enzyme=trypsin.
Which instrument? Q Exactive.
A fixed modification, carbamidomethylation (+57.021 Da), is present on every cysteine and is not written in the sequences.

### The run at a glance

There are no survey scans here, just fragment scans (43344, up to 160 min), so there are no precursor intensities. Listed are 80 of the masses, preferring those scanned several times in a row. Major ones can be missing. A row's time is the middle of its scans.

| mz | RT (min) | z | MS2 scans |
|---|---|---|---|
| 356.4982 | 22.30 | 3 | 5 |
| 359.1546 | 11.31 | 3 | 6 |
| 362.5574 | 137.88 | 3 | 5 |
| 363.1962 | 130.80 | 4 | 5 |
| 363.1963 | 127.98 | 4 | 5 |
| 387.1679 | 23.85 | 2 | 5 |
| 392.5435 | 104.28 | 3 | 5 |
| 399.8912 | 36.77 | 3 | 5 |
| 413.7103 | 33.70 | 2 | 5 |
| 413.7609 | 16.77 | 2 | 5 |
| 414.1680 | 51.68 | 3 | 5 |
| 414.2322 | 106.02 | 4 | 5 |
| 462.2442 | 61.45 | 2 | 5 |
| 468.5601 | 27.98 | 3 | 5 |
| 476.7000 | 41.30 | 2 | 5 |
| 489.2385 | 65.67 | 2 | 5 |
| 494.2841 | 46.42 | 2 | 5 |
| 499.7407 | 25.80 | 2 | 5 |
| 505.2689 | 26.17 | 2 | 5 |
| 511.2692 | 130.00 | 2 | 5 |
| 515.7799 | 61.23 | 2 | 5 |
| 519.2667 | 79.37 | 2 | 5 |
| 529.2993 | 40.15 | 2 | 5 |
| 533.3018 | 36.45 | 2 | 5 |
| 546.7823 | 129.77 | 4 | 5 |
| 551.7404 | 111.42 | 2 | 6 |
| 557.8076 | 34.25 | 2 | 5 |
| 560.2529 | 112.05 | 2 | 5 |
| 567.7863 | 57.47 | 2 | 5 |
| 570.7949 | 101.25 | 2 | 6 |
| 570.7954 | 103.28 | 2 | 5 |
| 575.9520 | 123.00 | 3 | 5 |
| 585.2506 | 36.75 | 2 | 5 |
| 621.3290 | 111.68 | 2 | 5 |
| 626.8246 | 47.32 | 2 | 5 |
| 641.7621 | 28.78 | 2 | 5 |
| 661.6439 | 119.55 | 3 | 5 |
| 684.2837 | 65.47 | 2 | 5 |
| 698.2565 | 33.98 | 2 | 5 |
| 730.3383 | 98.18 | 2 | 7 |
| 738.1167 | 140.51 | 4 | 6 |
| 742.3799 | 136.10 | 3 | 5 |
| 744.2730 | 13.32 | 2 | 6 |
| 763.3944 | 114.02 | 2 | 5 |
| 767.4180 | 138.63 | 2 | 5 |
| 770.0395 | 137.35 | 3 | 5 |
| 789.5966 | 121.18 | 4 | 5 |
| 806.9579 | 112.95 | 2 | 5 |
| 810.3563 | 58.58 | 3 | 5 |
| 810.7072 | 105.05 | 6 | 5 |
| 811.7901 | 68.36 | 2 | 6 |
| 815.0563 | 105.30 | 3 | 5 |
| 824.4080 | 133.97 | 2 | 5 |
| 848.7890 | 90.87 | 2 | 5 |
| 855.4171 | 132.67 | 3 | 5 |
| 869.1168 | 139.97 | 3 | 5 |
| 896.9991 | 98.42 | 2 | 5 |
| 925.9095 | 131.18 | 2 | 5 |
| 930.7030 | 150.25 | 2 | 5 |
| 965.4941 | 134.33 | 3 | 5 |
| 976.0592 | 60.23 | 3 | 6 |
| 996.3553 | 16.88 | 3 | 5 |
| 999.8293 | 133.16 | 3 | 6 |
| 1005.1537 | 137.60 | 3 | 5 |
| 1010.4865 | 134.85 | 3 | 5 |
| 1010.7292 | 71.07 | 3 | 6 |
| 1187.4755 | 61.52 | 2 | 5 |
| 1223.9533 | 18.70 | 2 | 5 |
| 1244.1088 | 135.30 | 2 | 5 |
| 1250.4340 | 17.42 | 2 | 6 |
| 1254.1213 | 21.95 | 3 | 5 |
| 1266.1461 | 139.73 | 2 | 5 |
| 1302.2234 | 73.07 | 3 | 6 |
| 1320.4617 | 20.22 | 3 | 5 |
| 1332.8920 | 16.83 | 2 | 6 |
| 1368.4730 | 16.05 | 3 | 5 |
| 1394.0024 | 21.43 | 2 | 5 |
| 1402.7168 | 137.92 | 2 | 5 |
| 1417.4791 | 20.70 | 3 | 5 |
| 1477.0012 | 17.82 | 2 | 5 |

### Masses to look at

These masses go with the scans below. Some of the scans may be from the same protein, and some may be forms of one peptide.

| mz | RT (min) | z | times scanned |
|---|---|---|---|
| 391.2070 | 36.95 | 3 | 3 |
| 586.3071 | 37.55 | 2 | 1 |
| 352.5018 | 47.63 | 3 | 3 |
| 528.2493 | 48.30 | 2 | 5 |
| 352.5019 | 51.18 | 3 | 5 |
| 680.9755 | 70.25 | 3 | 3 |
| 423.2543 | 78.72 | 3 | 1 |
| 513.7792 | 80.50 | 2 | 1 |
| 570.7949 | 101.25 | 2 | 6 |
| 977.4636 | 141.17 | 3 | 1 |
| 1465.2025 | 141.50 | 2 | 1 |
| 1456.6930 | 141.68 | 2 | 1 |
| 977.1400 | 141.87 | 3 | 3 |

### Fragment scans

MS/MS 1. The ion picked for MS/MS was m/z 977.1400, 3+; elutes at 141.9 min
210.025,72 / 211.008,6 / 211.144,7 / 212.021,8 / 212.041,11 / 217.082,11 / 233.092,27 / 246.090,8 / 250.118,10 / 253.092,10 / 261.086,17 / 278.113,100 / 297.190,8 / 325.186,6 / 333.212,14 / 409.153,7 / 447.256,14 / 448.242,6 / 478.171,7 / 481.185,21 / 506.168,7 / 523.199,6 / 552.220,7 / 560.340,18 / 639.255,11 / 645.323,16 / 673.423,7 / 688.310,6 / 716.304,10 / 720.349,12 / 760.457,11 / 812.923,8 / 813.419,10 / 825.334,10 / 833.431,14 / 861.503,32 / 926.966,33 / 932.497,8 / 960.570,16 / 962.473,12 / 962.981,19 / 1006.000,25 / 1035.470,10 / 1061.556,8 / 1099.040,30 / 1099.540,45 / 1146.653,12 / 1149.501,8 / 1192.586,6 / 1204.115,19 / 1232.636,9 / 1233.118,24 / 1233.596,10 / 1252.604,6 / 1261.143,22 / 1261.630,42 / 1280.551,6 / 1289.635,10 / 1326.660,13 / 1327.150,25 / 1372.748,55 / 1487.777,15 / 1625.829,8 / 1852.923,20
What each peak is: 211.144 int(PI); 246.090 int(NM); 250.118 a2; 253.092 int(HD); 261.086 b2-NH3; 278.113 b2; 325.186 int(GGPI); 333.212 y3; 409.153 b3; 447.256 y4; 481.185 int(PMHD); 506.168 b5-NH3; 523.199 b5; 560.340 y5; 673.423 y6; 716.304 b7-NH3; 760.457 y7; 812.923 y14(2+); 813.419 y14(2+)+i; 861.503 y8; 926.966 y16(2+); 960.570 y9; 962.473 y17(2+); 962.981 y17(2+)+i; 1006.000 y18(2+); 1099.040 y19(2+); 1099.540 y19(2+)+i; 1146.653 y10; 1204.115 y21(2+); 1252.604 y23-NH3(2+); 1261.143 y23(2+); 1326.660 y24(2+); 1327.150 y24(2+)+i; 1372.748 y12; 1487.777 y13; 1852.923 y16
Candidates, best first:
1. YNMGGPIWSAPMHDPEWVTSILNSVK, probability 99%

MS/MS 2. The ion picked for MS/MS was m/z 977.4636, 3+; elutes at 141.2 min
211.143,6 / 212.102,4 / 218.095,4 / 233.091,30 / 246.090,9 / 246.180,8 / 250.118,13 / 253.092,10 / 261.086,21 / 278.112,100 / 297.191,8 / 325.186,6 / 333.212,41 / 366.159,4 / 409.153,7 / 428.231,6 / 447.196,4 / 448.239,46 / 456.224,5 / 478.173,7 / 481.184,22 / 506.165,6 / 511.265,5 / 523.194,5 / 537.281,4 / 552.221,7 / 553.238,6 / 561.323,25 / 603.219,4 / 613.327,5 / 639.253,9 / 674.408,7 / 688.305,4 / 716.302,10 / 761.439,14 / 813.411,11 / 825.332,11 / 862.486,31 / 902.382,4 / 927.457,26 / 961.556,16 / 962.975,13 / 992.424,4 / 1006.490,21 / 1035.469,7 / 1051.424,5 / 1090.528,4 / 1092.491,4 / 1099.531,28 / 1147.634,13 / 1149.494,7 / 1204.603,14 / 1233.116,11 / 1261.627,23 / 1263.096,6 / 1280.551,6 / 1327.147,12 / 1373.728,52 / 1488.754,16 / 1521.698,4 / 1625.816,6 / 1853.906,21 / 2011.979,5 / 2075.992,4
Compared with scan 1, the neutral mass is about 0.97 Da heavier. Shared peaks include that scan's b2, b3, b5 and y3. Moved by the same mass: that scan's y5 to 561.323, y6 to 674.408, y7 to 761.439, y8 to 862.486, y9 to 961.556.
What each peak is: 211.143 int(PI); 212.102 int(GGP); 218.095 int(NM-CO); 246.090 int(NM); 246.180 y2; 250.118 a2; 253.092 int(HD); 261.086 b2-NH3; 278.112 b2; 325.186 int(GGPI); 333.212 y3; 366.159 int(PMH); 409.153 b3; 448.239 y4; 481.184 int(PMHD); 506.165 b5-NH3; 523.194 b5; 561.323 y5; 603.219 b6-NH3; 674.408 y6; 716.302 b7-NH3; 761.439 y7; 813.411 y14(2+); 862.486 y8; 902.382 b8-NH3; 927.457 y16(2+); 961.556 y9; 962.975 y17(2+); 1006.490 y18(2+); 1090.528 y19-H2O(2+); 1099.531 y19(2+); 1147.634 y10; 1204.603 y21(2+); 1233.116 y22(2+); 1261.627 y23(2+); 1327.147 y24(2+); 1373.728 y12; 1488.754 y13; 1625.816 y14; 1853.906 y16; 2011.979 y18
Candidates, best first:
1. YNMGGPIWSAPMHDPEWVTSILN[Deamidated]SVK, probability 99%

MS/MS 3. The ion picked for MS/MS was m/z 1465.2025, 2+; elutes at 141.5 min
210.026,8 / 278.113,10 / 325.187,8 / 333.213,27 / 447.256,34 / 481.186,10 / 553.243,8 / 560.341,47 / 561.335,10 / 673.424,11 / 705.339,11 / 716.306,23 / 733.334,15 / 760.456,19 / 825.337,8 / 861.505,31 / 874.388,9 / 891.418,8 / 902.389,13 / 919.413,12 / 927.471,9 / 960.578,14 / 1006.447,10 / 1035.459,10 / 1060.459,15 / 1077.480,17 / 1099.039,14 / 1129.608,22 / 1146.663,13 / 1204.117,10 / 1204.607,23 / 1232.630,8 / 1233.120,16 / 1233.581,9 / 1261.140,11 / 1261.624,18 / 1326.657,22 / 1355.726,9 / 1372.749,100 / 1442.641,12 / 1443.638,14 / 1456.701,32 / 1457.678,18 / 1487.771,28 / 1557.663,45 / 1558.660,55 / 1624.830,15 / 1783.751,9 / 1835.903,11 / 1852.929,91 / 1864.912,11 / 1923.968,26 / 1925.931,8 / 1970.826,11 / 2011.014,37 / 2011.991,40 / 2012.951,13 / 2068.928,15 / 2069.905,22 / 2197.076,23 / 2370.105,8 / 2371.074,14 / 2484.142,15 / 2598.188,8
The same neutral mass as scan 1, at another charge and at about the same time. The peaks in common include scan 1's y10, y12, y13, y16, y19(2+), y21(2+), y23(2+) and y24(2+).
What each peak is: 278.113 b2; 325.187 int(GGPI); 333.213 y3; 447.256 y4; 481.186 int(PMHD); 560.341 y5; 673.424 y6; 705.339 a7; 716.306 b7-NH3; 733.334 b7; 760.456 y7; 861.505 y8; 891.418 a8; 902.389 b8-NH3; 919.413 b8; 960.578 y9; 1006.447 b9; 1060.459 b10-NH3; 1077.480 b10; 1099.039 y19(2+); 1146.663 y10; 1204.117 y21(2+); 1232.630 y22(2+); 1233.581 b22-NH3(2+); 1261.140 y23(2+); 1326.657 y24(2+); 1355.726 y12-NH3; 1372.749 y12; 1442.641 b13; 1443.638 b13+i; 1456.701 parent-NH3(2+); 1487.771 y13; 1557.663 b14; 1558.660 b14+i; 1624.830 y14; 1783.751 b16; 1835.903 y16-NH3; 1852.929 y16; 1923.968 y17; 2011.014 y18; 2068.928 b18; 2197.076 y19
Candidates, best first:
1. YNMGGPIWSAPMHDPEWVTSILNSVK, probability 99%

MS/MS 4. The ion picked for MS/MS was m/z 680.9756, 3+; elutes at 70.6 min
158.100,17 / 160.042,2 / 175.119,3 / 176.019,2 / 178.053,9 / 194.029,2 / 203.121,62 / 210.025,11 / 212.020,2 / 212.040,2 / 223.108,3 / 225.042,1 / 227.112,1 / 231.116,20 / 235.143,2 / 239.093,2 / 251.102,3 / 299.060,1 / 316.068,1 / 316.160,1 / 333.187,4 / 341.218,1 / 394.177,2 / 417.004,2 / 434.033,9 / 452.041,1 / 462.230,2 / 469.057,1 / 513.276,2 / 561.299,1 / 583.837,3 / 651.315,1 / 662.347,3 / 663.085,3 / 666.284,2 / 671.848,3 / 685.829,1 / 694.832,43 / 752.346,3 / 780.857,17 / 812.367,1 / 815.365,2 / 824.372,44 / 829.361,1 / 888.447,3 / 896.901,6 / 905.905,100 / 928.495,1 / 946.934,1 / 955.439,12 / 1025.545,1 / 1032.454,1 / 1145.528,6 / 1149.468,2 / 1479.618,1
What each peak is: 175.119 y1; 203.121 a2; 223.108 y4-NH3(2+); 231.116 b2; 251.102 int(YS); 316.160 y3-NH3; 333.187 y3; 394.177 b3; 462.230 y4; 561.299 y5; 651.315 y11(2+); 662.347 y6; 685.829 y12-H2O(2+); 694.832 y12(2+); 752.346 y13(2+); 780.857 y14(2+); 815.365 y15-H2O(2+); 824.372 y15(2+); 888.447 y8; 896.901 y16-H2O(2+); 905.905 y16(2+); 946.934 y17-NH3(2+); 955.439 y17(2+); 1145.528 y10
Candidates, best first:
1. MVYSGDSRPCPETVEASR, probability 99%

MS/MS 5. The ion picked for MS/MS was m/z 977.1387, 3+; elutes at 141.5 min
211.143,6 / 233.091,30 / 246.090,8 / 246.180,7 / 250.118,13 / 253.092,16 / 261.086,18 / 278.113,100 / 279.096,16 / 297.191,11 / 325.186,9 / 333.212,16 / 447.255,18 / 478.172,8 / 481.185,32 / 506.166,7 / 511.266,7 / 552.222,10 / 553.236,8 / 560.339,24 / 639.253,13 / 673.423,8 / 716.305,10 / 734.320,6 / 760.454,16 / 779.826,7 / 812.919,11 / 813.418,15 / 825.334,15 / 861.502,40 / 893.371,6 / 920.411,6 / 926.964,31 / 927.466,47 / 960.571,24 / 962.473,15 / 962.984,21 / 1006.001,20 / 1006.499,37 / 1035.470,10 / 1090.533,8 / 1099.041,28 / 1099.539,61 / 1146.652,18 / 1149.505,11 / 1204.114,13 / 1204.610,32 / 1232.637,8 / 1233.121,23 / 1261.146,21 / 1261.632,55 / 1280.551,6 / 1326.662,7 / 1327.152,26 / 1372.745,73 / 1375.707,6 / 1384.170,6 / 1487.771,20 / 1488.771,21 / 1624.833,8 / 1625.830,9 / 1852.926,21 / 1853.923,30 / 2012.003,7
Same neutral mass as scan 3, at another charge and at about the same time. Recurring here: scan 3's y9, y10, y12, y13, y14, y16, y19(2+) and y21(2+).
What each peak is: 211.143 int(PI); 246.090 int(NM); 246.180 y2; 250.118 a2; 253.092 int(HD); 261.086 b2-NH3; 278.113 b2; 325.186 int(GGPI); 333.212 y3; 447.255 y4; 481.185 int(PMHD); 506.166 b5-NH3; 560.339 y5; 673.423 y6; 716.305 b7-NH3; 760.454 y7; 812.919 y14(2+); 813.418 y14(2+)+i; 861.502 y8; 926.964 y16(2+); 927.466 y16(2+)+i; 960.571 y9; 1006.001 y18(2+); 1006.499 y18(2+)+i; 1090.533 y19-NH3(2+); 1099.041 y19(2+); 1099.539 y19(2+)+i; 1146.652 y10; 1204.114 y21(2+); 1204.610 y21(2+)+i; 1372.745 y12; 1487.771 y13; 1488.771 y13+i; 1624.833 y14; 1625.830 y14+i; 1852.926 y16; 1853.923 y16+i
Candidates, best first:
1. YNMGGPIWSAPMHDPEWVTSILNSVK, probability 99%

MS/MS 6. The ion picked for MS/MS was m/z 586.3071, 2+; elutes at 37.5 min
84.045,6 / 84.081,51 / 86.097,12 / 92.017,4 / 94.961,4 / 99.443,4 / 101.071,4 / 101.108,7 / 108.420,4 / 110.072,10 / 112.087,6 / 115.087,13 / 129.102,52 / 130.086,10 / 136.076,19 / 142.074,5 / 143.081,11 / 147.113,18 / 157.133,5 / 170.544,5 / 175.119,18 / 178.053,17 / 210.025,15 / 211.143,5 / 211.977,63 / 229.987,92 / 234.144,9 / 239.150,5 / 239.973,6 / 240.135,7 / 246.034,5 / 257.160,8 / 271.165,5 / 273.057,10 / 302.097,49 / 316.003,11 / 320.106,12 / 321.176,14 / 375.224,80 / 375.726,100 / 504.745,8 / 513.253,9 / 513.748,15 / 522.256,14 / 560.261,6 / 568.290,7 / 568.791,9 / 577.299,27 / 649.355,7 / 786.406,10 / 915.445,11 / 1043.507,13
What each peak is: 84.045 immonium E-H2O; 84.081 immonium K-NH3; 101.071 immonium Q; 101.108 a1; 110.072 immonium H; 129.102 y1-H2O; 130.086 y1-NH3; 147.113 y1; 234.144 y2; 239.150 b2-H2O; 240.135 b2-NH3; 257.160 b2; 321.176 y3; 504.745 b9-NH3(2+); 513.253 b9(2+); 513.748 y9-NH3(2+); 522.256 y9(2+); 577.299 parent-H2O(2+); 649.355 y6; 786.406 y7; 915.445 y8; 1043.507 y9
Candidates, best first:
1. KQEHEAKSSK, probability 99%

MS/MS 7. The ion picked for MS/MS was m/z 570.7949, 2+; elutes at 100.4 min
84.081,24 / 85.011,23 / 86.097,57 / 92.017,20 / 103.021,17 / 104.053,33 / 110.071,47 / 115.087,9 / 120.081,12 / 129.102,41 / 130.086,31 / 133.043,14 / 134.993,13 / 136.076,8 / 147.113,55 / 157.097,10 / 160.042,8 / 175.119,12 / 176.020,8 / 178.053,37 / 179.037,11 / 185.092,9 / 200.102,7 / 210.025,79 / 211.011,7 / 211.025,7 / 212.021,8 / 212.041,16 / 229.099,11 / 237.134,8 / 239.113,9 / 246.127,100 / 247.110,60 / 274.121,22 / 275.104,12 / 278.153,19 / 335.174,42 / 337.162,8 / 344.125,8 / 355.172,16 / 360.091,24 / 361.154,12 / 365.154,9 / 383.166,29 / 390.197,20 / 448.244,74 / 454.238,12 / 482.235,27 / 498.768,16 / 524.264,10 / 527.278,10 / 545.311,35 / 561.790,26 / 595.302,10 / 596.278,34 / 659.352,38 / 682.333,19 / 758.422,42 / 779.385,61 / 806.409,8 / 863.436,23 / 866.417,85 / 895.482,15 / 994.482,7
What each peak is: 84.081 immonium K-NH3; 86.097 immonium L/I; 104.053 immonium M; 110.071 immonium H; 129.102 y1-H2O; 130.086 y1-NH3; 147.113 y1; 237.134 int(HV); 239.113 int(TH); 278.153 y2; 335.174 y3; 355.172 a4; 365.154 b4-H2O; 383.166 b4; 448.244 y8(2+); 454.238 a5; 482.235 b5; 498.768 y9(2+); 527.278 y10(2+); 545.311 y5; 561.790 parent-H2O(2+); 596.278 b6; 659.352 y6; 758.422 y7; 806.409 b8; 863.436 b9; 895.482 y8; 994.482 b10
Candidates, best first:
1. SGTHVNPLGMK, probability 99%

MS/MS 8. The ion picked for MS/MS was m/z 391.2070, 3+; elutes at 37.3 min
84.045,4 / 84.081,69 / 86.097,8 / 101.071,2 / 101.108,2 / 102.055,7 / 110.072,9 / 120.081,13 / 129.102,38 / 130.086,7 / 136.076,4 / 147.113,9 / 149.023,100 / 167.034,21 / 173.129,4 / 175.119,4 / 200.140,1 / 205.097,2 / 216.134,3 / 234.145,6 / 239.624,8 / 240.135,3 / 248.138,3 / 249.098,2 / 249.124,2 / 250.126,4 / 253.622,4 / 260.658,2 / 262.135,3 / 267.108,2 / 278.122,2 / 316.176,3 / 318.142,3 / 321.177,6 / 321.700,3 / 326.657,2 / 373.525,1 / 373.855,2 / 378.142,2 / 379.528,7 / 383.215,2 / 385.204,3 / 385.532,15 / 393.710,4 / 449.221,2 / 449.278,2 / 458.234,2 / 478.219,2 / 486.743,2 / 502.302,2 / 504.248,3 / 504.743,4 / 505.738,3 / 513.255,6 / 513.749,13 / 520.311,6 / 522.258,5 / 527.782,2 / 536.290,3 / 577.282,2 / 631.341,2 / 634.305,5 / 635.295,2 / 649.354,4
Same neutral mass as scan 6, at another charge and at about the same time. Recurring here: scan 6's b9(2+), y1, y2, y3, y6 and y9(2+).
What each peak is: 84.045 immonium E-H2O; 84.081 immonium K-NH3; 101.071 immonium Q; 101.108 a1; 102.055 immonium E; 110.072 immonium H; 120.081 b2-H2O(2+); 129.102 y1-H2O; 130.086 y1-NH3; 147.113 y1; 216.134 y2-H2O; 234.145 y2; 240.135 b2-NH3; 253.622 b4-NH3(2+); 260.658 y5(2+); 262.135 b4(2+); 316.176 y6-H2O(2+); 318.142 b5-NH3(2+); 321.177 y3; 326.657 b5(2+); 385.204 parent-H2O(3+); 385.532 parent-NH3(3+); 393.710 y7(2+); 449.221 y8-H2O(2+); 449.278 y4; 458.234 y8(2+); 502.302 y5-H2O; 504.248 b9-H2O(2+); 504.743 b9-NH3(2+); 513.255 b9(2+); 513.749 y9-NH3(2+); 520.311 y5; 522.258 y9(2+); 631.341 y6-H2O; 649.354 y6
Candidates, best first:
1. KQEHEAKSSK, probability 99%

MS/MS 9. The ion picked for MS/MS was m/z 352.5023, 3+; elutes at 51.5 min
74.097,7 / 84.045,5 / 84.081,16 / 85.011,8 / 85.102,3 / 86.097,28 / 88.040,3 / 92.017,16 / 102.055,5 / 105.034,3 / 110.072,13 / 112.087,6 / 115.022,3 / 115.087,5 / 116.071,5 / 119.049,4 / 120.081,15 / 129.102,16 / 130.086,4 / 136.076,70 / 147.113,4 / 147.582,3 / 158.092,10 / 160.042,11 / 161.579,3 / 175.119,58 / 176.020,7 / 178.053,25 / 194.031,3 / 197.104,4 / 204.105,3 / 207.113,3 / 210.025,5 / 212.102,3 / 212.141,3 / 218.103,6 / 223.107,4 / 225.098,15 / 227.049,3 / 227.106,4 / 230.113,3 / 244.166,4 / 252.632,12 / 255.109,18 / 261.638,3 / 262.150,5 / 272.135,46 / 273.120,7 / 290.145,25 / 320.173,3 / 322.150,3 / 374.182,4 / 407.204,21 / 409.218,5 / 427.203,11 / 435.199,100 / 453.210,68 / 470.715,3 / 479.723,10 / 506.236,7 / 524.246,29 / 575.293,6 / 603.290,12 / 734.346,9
What each peak is: 88.040 a1; 112.087 immonium R-NH3; 136.076 immonium Y; 158.092 y1-NH3; 175.119 y1; 218.103 b3(2+); 227.106 y3(2+); 255.109 b2-NH3; 272.135 b2; 273.120 y2-NH3; 290.145 y2; 320.173 int(RY); 407.204 a3; 435.199 b3; 453.210 y3; 506.236 y4-H2O; 524.246 y4; 575.293 a5; 603.290 b5
Candidates, best first:
1. DRYPAYDR, probability 99%

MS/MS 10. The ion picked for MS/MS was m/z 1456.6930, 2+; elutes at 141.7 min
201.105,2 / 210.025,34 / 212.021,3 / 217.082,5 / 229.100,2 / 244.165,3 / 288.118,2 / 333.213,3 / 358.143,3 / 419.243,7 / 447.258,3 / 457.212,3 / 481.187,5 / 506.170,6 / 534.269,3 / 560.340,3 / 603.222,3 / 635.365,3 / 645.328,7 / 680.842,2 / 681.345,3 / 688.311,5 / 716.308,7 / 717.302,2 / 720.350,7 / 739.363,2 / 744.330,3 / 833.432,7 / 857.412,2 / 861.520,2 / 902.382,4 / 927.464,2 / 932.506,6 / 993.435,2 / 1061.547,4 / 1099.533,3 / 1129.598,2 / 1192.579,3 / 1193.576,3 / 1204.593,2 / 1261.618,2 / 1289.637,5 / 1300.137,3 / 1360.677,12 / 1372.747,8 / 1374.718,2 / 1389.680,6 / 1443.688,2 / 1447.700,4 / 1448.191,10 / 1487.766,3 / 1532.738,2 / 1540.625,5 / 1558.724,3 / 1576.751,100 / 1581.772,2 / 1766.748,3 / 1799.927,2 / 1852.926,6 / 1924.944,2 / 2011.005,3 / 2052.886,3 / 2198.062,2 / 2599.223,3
What each peak is: 333.213 y3; 447.258 y4; 506.170 b5; 560.340 y5; 603.222 b6; 688.311 a7; 716.308 b7; 902.382 b8; 1372.747 y12; 1447.700 parent-H2O(2+); 1448.191 parent-NH3(2+); 1487.766 y13; 1540.625 b14; 1766.748 b16; 1852.926 y16; 2011.005 y18
Candidates, best first:
1. YN[Ammonia-loss]MGGPIWSAPMHDPEWVTSILNSVK, probability 35%

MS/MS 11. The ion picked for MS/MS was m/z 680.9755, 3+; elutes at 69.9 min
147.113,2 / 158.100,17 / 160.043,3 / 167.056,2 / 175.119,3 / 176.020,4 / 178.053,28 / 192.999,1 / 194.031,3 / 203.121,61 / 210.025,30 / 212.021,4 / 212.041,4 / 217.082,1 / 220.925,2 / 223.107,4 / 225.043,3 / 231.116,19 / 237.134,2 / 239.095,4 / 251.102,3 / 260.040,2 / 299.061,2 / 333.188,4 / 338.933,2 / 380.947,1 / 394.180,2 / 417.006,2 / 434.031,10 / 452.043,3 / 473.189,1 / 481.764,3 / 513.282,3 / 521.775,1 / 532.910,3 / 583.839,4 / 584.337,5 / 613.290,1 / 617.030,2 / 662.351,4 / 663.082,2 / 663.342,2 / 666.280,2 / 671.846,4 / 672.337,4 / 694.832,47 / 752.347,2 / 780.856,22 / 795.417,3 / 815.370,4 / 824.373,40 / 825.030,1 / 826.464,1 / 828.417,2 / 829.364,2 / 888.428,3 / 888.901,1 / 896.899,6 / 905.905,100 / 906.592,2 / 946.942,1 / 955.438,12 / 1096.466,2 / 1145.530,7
The same precursor as scan 4. Shared peaks include scan 4's y6, y10, y12(2+), y13(2+), y14(2+), y15(2+), y16(2+) and y17(2+).
What each peak is: 175.119 y1; 203.121 a2; 223.107 y4-NH3(2+); 231.116 b2; 251.102 int(YS); 333.188 y3; 394.180 b3; 662.351 y6; 694.832 y12(2+); 752.347 y13(2+); 780.856 y14(2+); 815.370 y15-H2O(2+); 824.373 y15(2+); 896.899 y16-H2O(2+); 905.905 y16(2+); 955.438 y17(2+); 1145.530 y10
Candidates, best first:
1. MVYSGDSRPCPETVEASR, probability 99%

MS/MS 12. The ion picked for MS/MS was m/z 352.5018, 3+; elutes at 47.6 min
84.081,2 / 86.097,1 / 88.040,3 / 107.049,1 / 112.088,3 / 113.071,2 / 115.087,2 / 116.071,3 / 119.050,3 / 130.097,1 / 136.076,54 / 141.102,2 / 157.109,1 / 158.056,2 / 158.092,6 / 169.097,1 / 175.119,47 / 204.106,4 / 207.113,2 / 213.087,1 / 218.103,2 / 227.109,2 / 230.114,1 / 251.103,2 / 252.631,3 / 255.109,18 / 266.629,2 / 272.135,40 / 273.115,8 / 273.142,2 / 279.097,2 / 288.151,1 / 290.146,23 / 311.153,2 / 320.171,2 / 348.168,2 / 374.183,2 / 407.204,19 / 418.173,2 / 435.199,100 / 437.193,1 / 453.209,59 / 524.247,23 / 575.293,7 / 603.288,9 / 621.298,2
Same precursor as scan 9, but 4 min earlier. The peaks in common include scan 9's b3, b3(2+), b5, y1, y2, y3, y3(2+) and y4.
What each peak is: 88.040 a1; 112.088 immonium R-NH3; 136.076 immonium Y; 141.102 int(PA-CO); 157.109 y1-H2O; 158.092 y1-NH3; 169.097 int(PA); 175.119 y1; 218.103 b3(2+); 227.109 y3(2+); 251.103 int(YD-CO); 255.109 b2-NH3; 266.629 b4(2+); 272.135 b2; 279.097 int(YD); 290.146 y2; 311.153 y5(2+); 320.171 int(RY); 407.204 a3; 418.173 b3-NH3; 435.199 b3; 453.209 y3; 524.247 y4; 575.293 a5; 603.288 b5; 621.298 y5
Candidates, best first:
1. DRYPAYDR, probability 99%

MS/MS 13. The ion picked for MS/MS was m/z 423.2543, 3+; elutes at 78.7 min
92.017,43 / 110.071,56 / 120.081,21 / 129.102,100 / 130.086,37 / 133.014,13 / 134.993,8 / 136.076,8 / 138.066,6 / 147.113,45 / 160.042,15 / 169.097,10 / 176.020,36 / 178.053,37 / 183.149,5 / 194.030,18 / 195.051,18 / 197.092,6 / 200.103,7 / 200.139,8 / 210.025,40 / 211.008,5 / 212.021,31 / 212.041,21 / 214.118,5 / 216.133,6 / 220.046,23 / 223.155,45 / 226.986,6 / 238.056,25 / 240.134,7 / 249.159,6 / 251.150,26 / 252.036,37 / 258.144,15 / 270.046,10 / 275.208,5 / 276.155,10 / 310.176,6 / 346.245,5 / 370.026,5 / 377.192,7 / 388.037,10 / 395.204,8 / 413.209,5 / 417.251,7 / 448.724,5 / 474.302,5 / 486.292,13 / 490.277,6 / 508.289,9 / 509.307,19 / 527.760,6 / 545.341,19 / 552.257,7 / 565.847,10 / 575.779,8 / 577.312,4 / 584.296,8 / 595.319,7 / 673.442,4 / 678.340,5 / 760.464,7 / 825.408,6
What each peak is: 110.071 immonium H; 129.102 y1-H2O; 130.086 y1-NH3; 147.113 y1; 223.155 a2; 240.134 int(IGS-H2O); 251.150 b2; 258.144 int(IGS); 275.208 y2; 346.245 y3; 377.192 b4-H2O; 395.204 b4; 417.251 parent-H2O(3+); 474.302 y4; 490.277 b5-H2O; 508.289 b5; 509.307 y10(2+); 545.341 y5; 565.847 y11(2+); 577.312 b6-H2O; 595.319 b6; 673.442 y6; 760.464 y7
Candidates, best first:
1. HIGSLSKAQAKK, probability 99%

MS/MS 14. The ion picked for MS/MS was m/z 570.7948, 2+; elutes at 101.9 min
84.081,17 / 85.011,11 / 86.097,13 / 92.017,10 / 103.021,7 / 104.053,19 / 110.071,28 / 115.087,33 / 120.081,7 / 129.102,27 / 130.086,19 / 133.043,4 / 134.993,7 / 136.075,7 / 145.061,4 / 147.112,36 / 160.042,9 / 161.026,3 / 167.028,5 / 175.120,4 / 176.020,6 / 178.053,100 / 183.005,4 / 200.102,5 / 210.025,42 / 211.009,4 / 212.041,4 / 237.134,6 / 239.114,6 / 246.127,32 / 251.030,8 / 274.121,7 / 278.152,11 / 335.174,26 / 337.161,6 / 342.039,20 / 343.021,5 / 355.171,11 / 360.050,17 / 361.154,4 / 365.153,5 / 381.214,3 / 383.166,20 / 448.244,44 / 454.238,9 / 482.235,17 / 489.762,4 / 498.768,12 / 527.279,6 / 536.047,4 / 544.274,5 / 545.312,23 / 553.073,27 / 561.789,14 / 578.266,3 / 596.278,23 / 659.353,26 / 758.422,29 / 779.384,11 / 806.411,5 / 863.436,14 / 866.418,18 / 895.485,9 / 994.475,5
The same precursor as scan 7. Shared peaks include scan 7's y3, y5, y6, y7, y8, y8(2+), y9(2+) and y10(2+).
What each peak is: 84.081 immonium K-NH3; 86.097 immonium L/I; 104.053 immonium M; 110.071 immonium H; 129.102 y1-H2O; 130.086 y1-NH3; 145.061 b2; 147.112 y1; 237.134 int(HV); 239.114 int(TH); 278.152 y2; 335.174 y3; 355.171 a4; 365.153 b4-H2O; 383.166 b4; 448.244 y8(2+); 454.238 a5; 482.235 b5; 489.762 y9-H2O(2+); 498.768 y9(2+); 527.279 y10(2+); 545.312 y5; 561.789 parent-H2O(2+); 578.266 b6-H2O; 596.278 b6; 659.353 y6; 758.422 y7; 806.411 b8; 863.436 b9; 895.485 y8; 994.475 b10
Candidates, best first:
1. SGTHVNPLGMK, probability 99%

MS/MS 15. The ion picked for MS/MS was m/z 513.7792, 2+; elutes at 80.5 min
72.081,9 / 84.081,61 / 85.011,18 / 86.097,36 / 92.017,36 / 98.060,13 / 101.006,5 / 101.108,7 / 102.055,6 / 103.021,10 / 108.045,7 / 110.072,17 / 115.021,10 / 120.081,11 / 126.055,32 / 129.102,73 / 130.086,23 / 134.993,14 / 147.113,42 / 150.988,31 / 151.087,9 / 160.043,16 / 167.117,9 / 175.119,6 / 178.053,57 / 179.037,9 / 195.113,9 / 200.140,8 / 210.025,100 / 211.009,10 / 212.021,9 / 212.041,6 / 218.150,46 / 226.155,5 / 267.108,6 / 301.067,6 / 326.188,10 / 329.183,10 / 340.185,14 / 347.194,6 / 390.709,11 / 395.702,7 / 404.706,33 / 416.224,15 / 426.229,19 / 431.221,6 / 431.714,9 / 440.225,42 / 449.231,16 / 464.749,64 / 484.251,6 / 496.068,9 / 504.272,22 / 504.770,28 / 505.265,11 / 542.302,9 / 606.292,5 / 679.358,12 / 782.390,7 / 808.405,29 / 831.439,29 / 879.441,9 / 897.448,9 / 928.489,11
What each peak is: 84.081 immonium K-NH3; 101.108 immonium K; 102.055 immonium E; 110.072 immonium H; 129.102 y1-H2O; 130.086 y1-NH3; 147.113 y1; 200.140 y2-H2O; 218.150 y2; 329.183 y3-H2O; 340.185 b5(2+); 347.194 y3; 395.702 b6-H2O(2+); 404.706 b6(2+); 431.221 b7-H2O(2+); 431.714 b7-NH3(2+); 440.225 b7(2+); 484.251 y4; 504.272 parent-H2O(2+); 504.770 parent-H2O(2+)+i; 542.302 b4; 679.358 b5; 808.405 b6; 879.441 b7
Candidates, best first:
1. RKQEHEAK picked at isotope +1, probability 95%

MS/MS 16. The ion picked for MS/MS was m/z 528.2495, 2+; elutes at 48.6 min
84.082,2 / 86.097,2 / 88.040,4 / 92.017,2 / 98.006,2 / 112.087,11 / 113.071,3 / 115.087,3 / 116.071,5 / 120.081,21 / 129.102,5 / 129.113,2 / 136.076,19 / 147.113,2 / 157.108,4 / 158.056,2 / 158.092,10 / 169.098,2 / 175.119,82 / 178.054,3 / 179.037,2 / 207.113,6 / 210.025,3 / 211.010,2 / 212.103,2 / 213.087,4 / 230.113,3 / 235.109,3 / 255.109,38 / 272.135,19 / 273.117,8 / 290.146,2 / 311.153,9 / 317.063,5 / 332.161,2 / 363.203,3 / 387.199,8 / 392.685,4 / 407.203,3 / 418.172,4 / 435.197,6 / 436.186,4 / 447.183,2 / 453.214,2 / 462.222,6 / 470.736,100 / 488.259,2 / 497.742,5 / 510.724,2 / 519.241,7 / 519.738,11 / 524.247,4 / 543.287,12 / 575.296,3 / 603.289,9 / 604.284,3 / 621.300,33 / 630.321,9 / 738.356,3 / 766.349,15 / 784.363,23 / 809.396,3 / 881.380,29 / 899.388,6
Same neutral mass as scan 9, at another charge, but 3 min earlier. The peaks in common include that scan's b2, b3, b5, y1, y2, y3 and y4.
What each peak is: 88.040 a1; 112.087 immonium R-NH3; 129.113 immonium R; 136.076 immonium Y; 157.108 y1-H2O; 158.092 y1-NH3; 169.098 int(PA); 175.119 y1; 207.113 int(AY-CO); 235.109 int(AY); 255.109 b2-NH3; 272.135 b2; 273.117 y2-NH3; 290.146 y2; 311.153 y5(2+); 332.161 int(YPA); 392.685 y6(2+); 407.203 a3; 418.172 b3-NH3; 435.197 b3; 436.186 y3-NH3; 453.214 y3; 462.222 y7-NH3(2+); 470.736 y7(2+); 488.259 int(RYPA); 519.241 parent-H2O(2+); 519.738 parent-NH3(2+); 524.247 y4; 575.296 a5; 603.289 b5; 621.300 y5; 738.356 a6; 766.349 b6; 784.363 y6; 881.380 b7
Candidates, best first:
1. DRYPAYDR, probability 99%

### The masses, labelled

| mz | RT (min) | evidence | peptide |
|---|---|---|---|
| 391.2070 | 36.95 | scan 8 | KQEHEAKSSK |
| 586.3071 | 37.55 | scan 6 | KQEHEAKSSK |
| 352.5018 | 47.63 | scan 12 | DRYPAYDR |
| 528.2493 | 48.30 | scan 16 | DRYPAYDR |
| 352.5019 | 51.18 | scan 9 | DRYPAYDR |
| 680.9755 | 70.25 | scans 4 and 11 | MVYSGDSRPCPETVEASR |
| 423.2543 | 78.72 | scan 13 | HIGSLSKAQAKK |
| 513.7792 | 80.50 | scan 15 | RKQEHEAK picked at isotope +1 |
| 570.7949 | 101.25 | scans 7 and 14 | SGTHVNPLGMK |
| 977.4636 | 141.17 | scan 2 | YNMGGPIWSAPMHDPEWVTSILN[Deamidated]SVK |
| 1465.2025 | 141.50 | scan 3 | YNMGGPIWSAPMHDPEWVTSILNSVK |
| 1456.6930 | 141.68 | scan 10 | YN[Ammonia-loss]MGGPIWSAPMHDPEWVTSILNSVK (only a guess) |
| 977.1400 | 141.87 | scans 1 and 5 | YNMGGPIWSAPMHDPEWVTSILNSVK |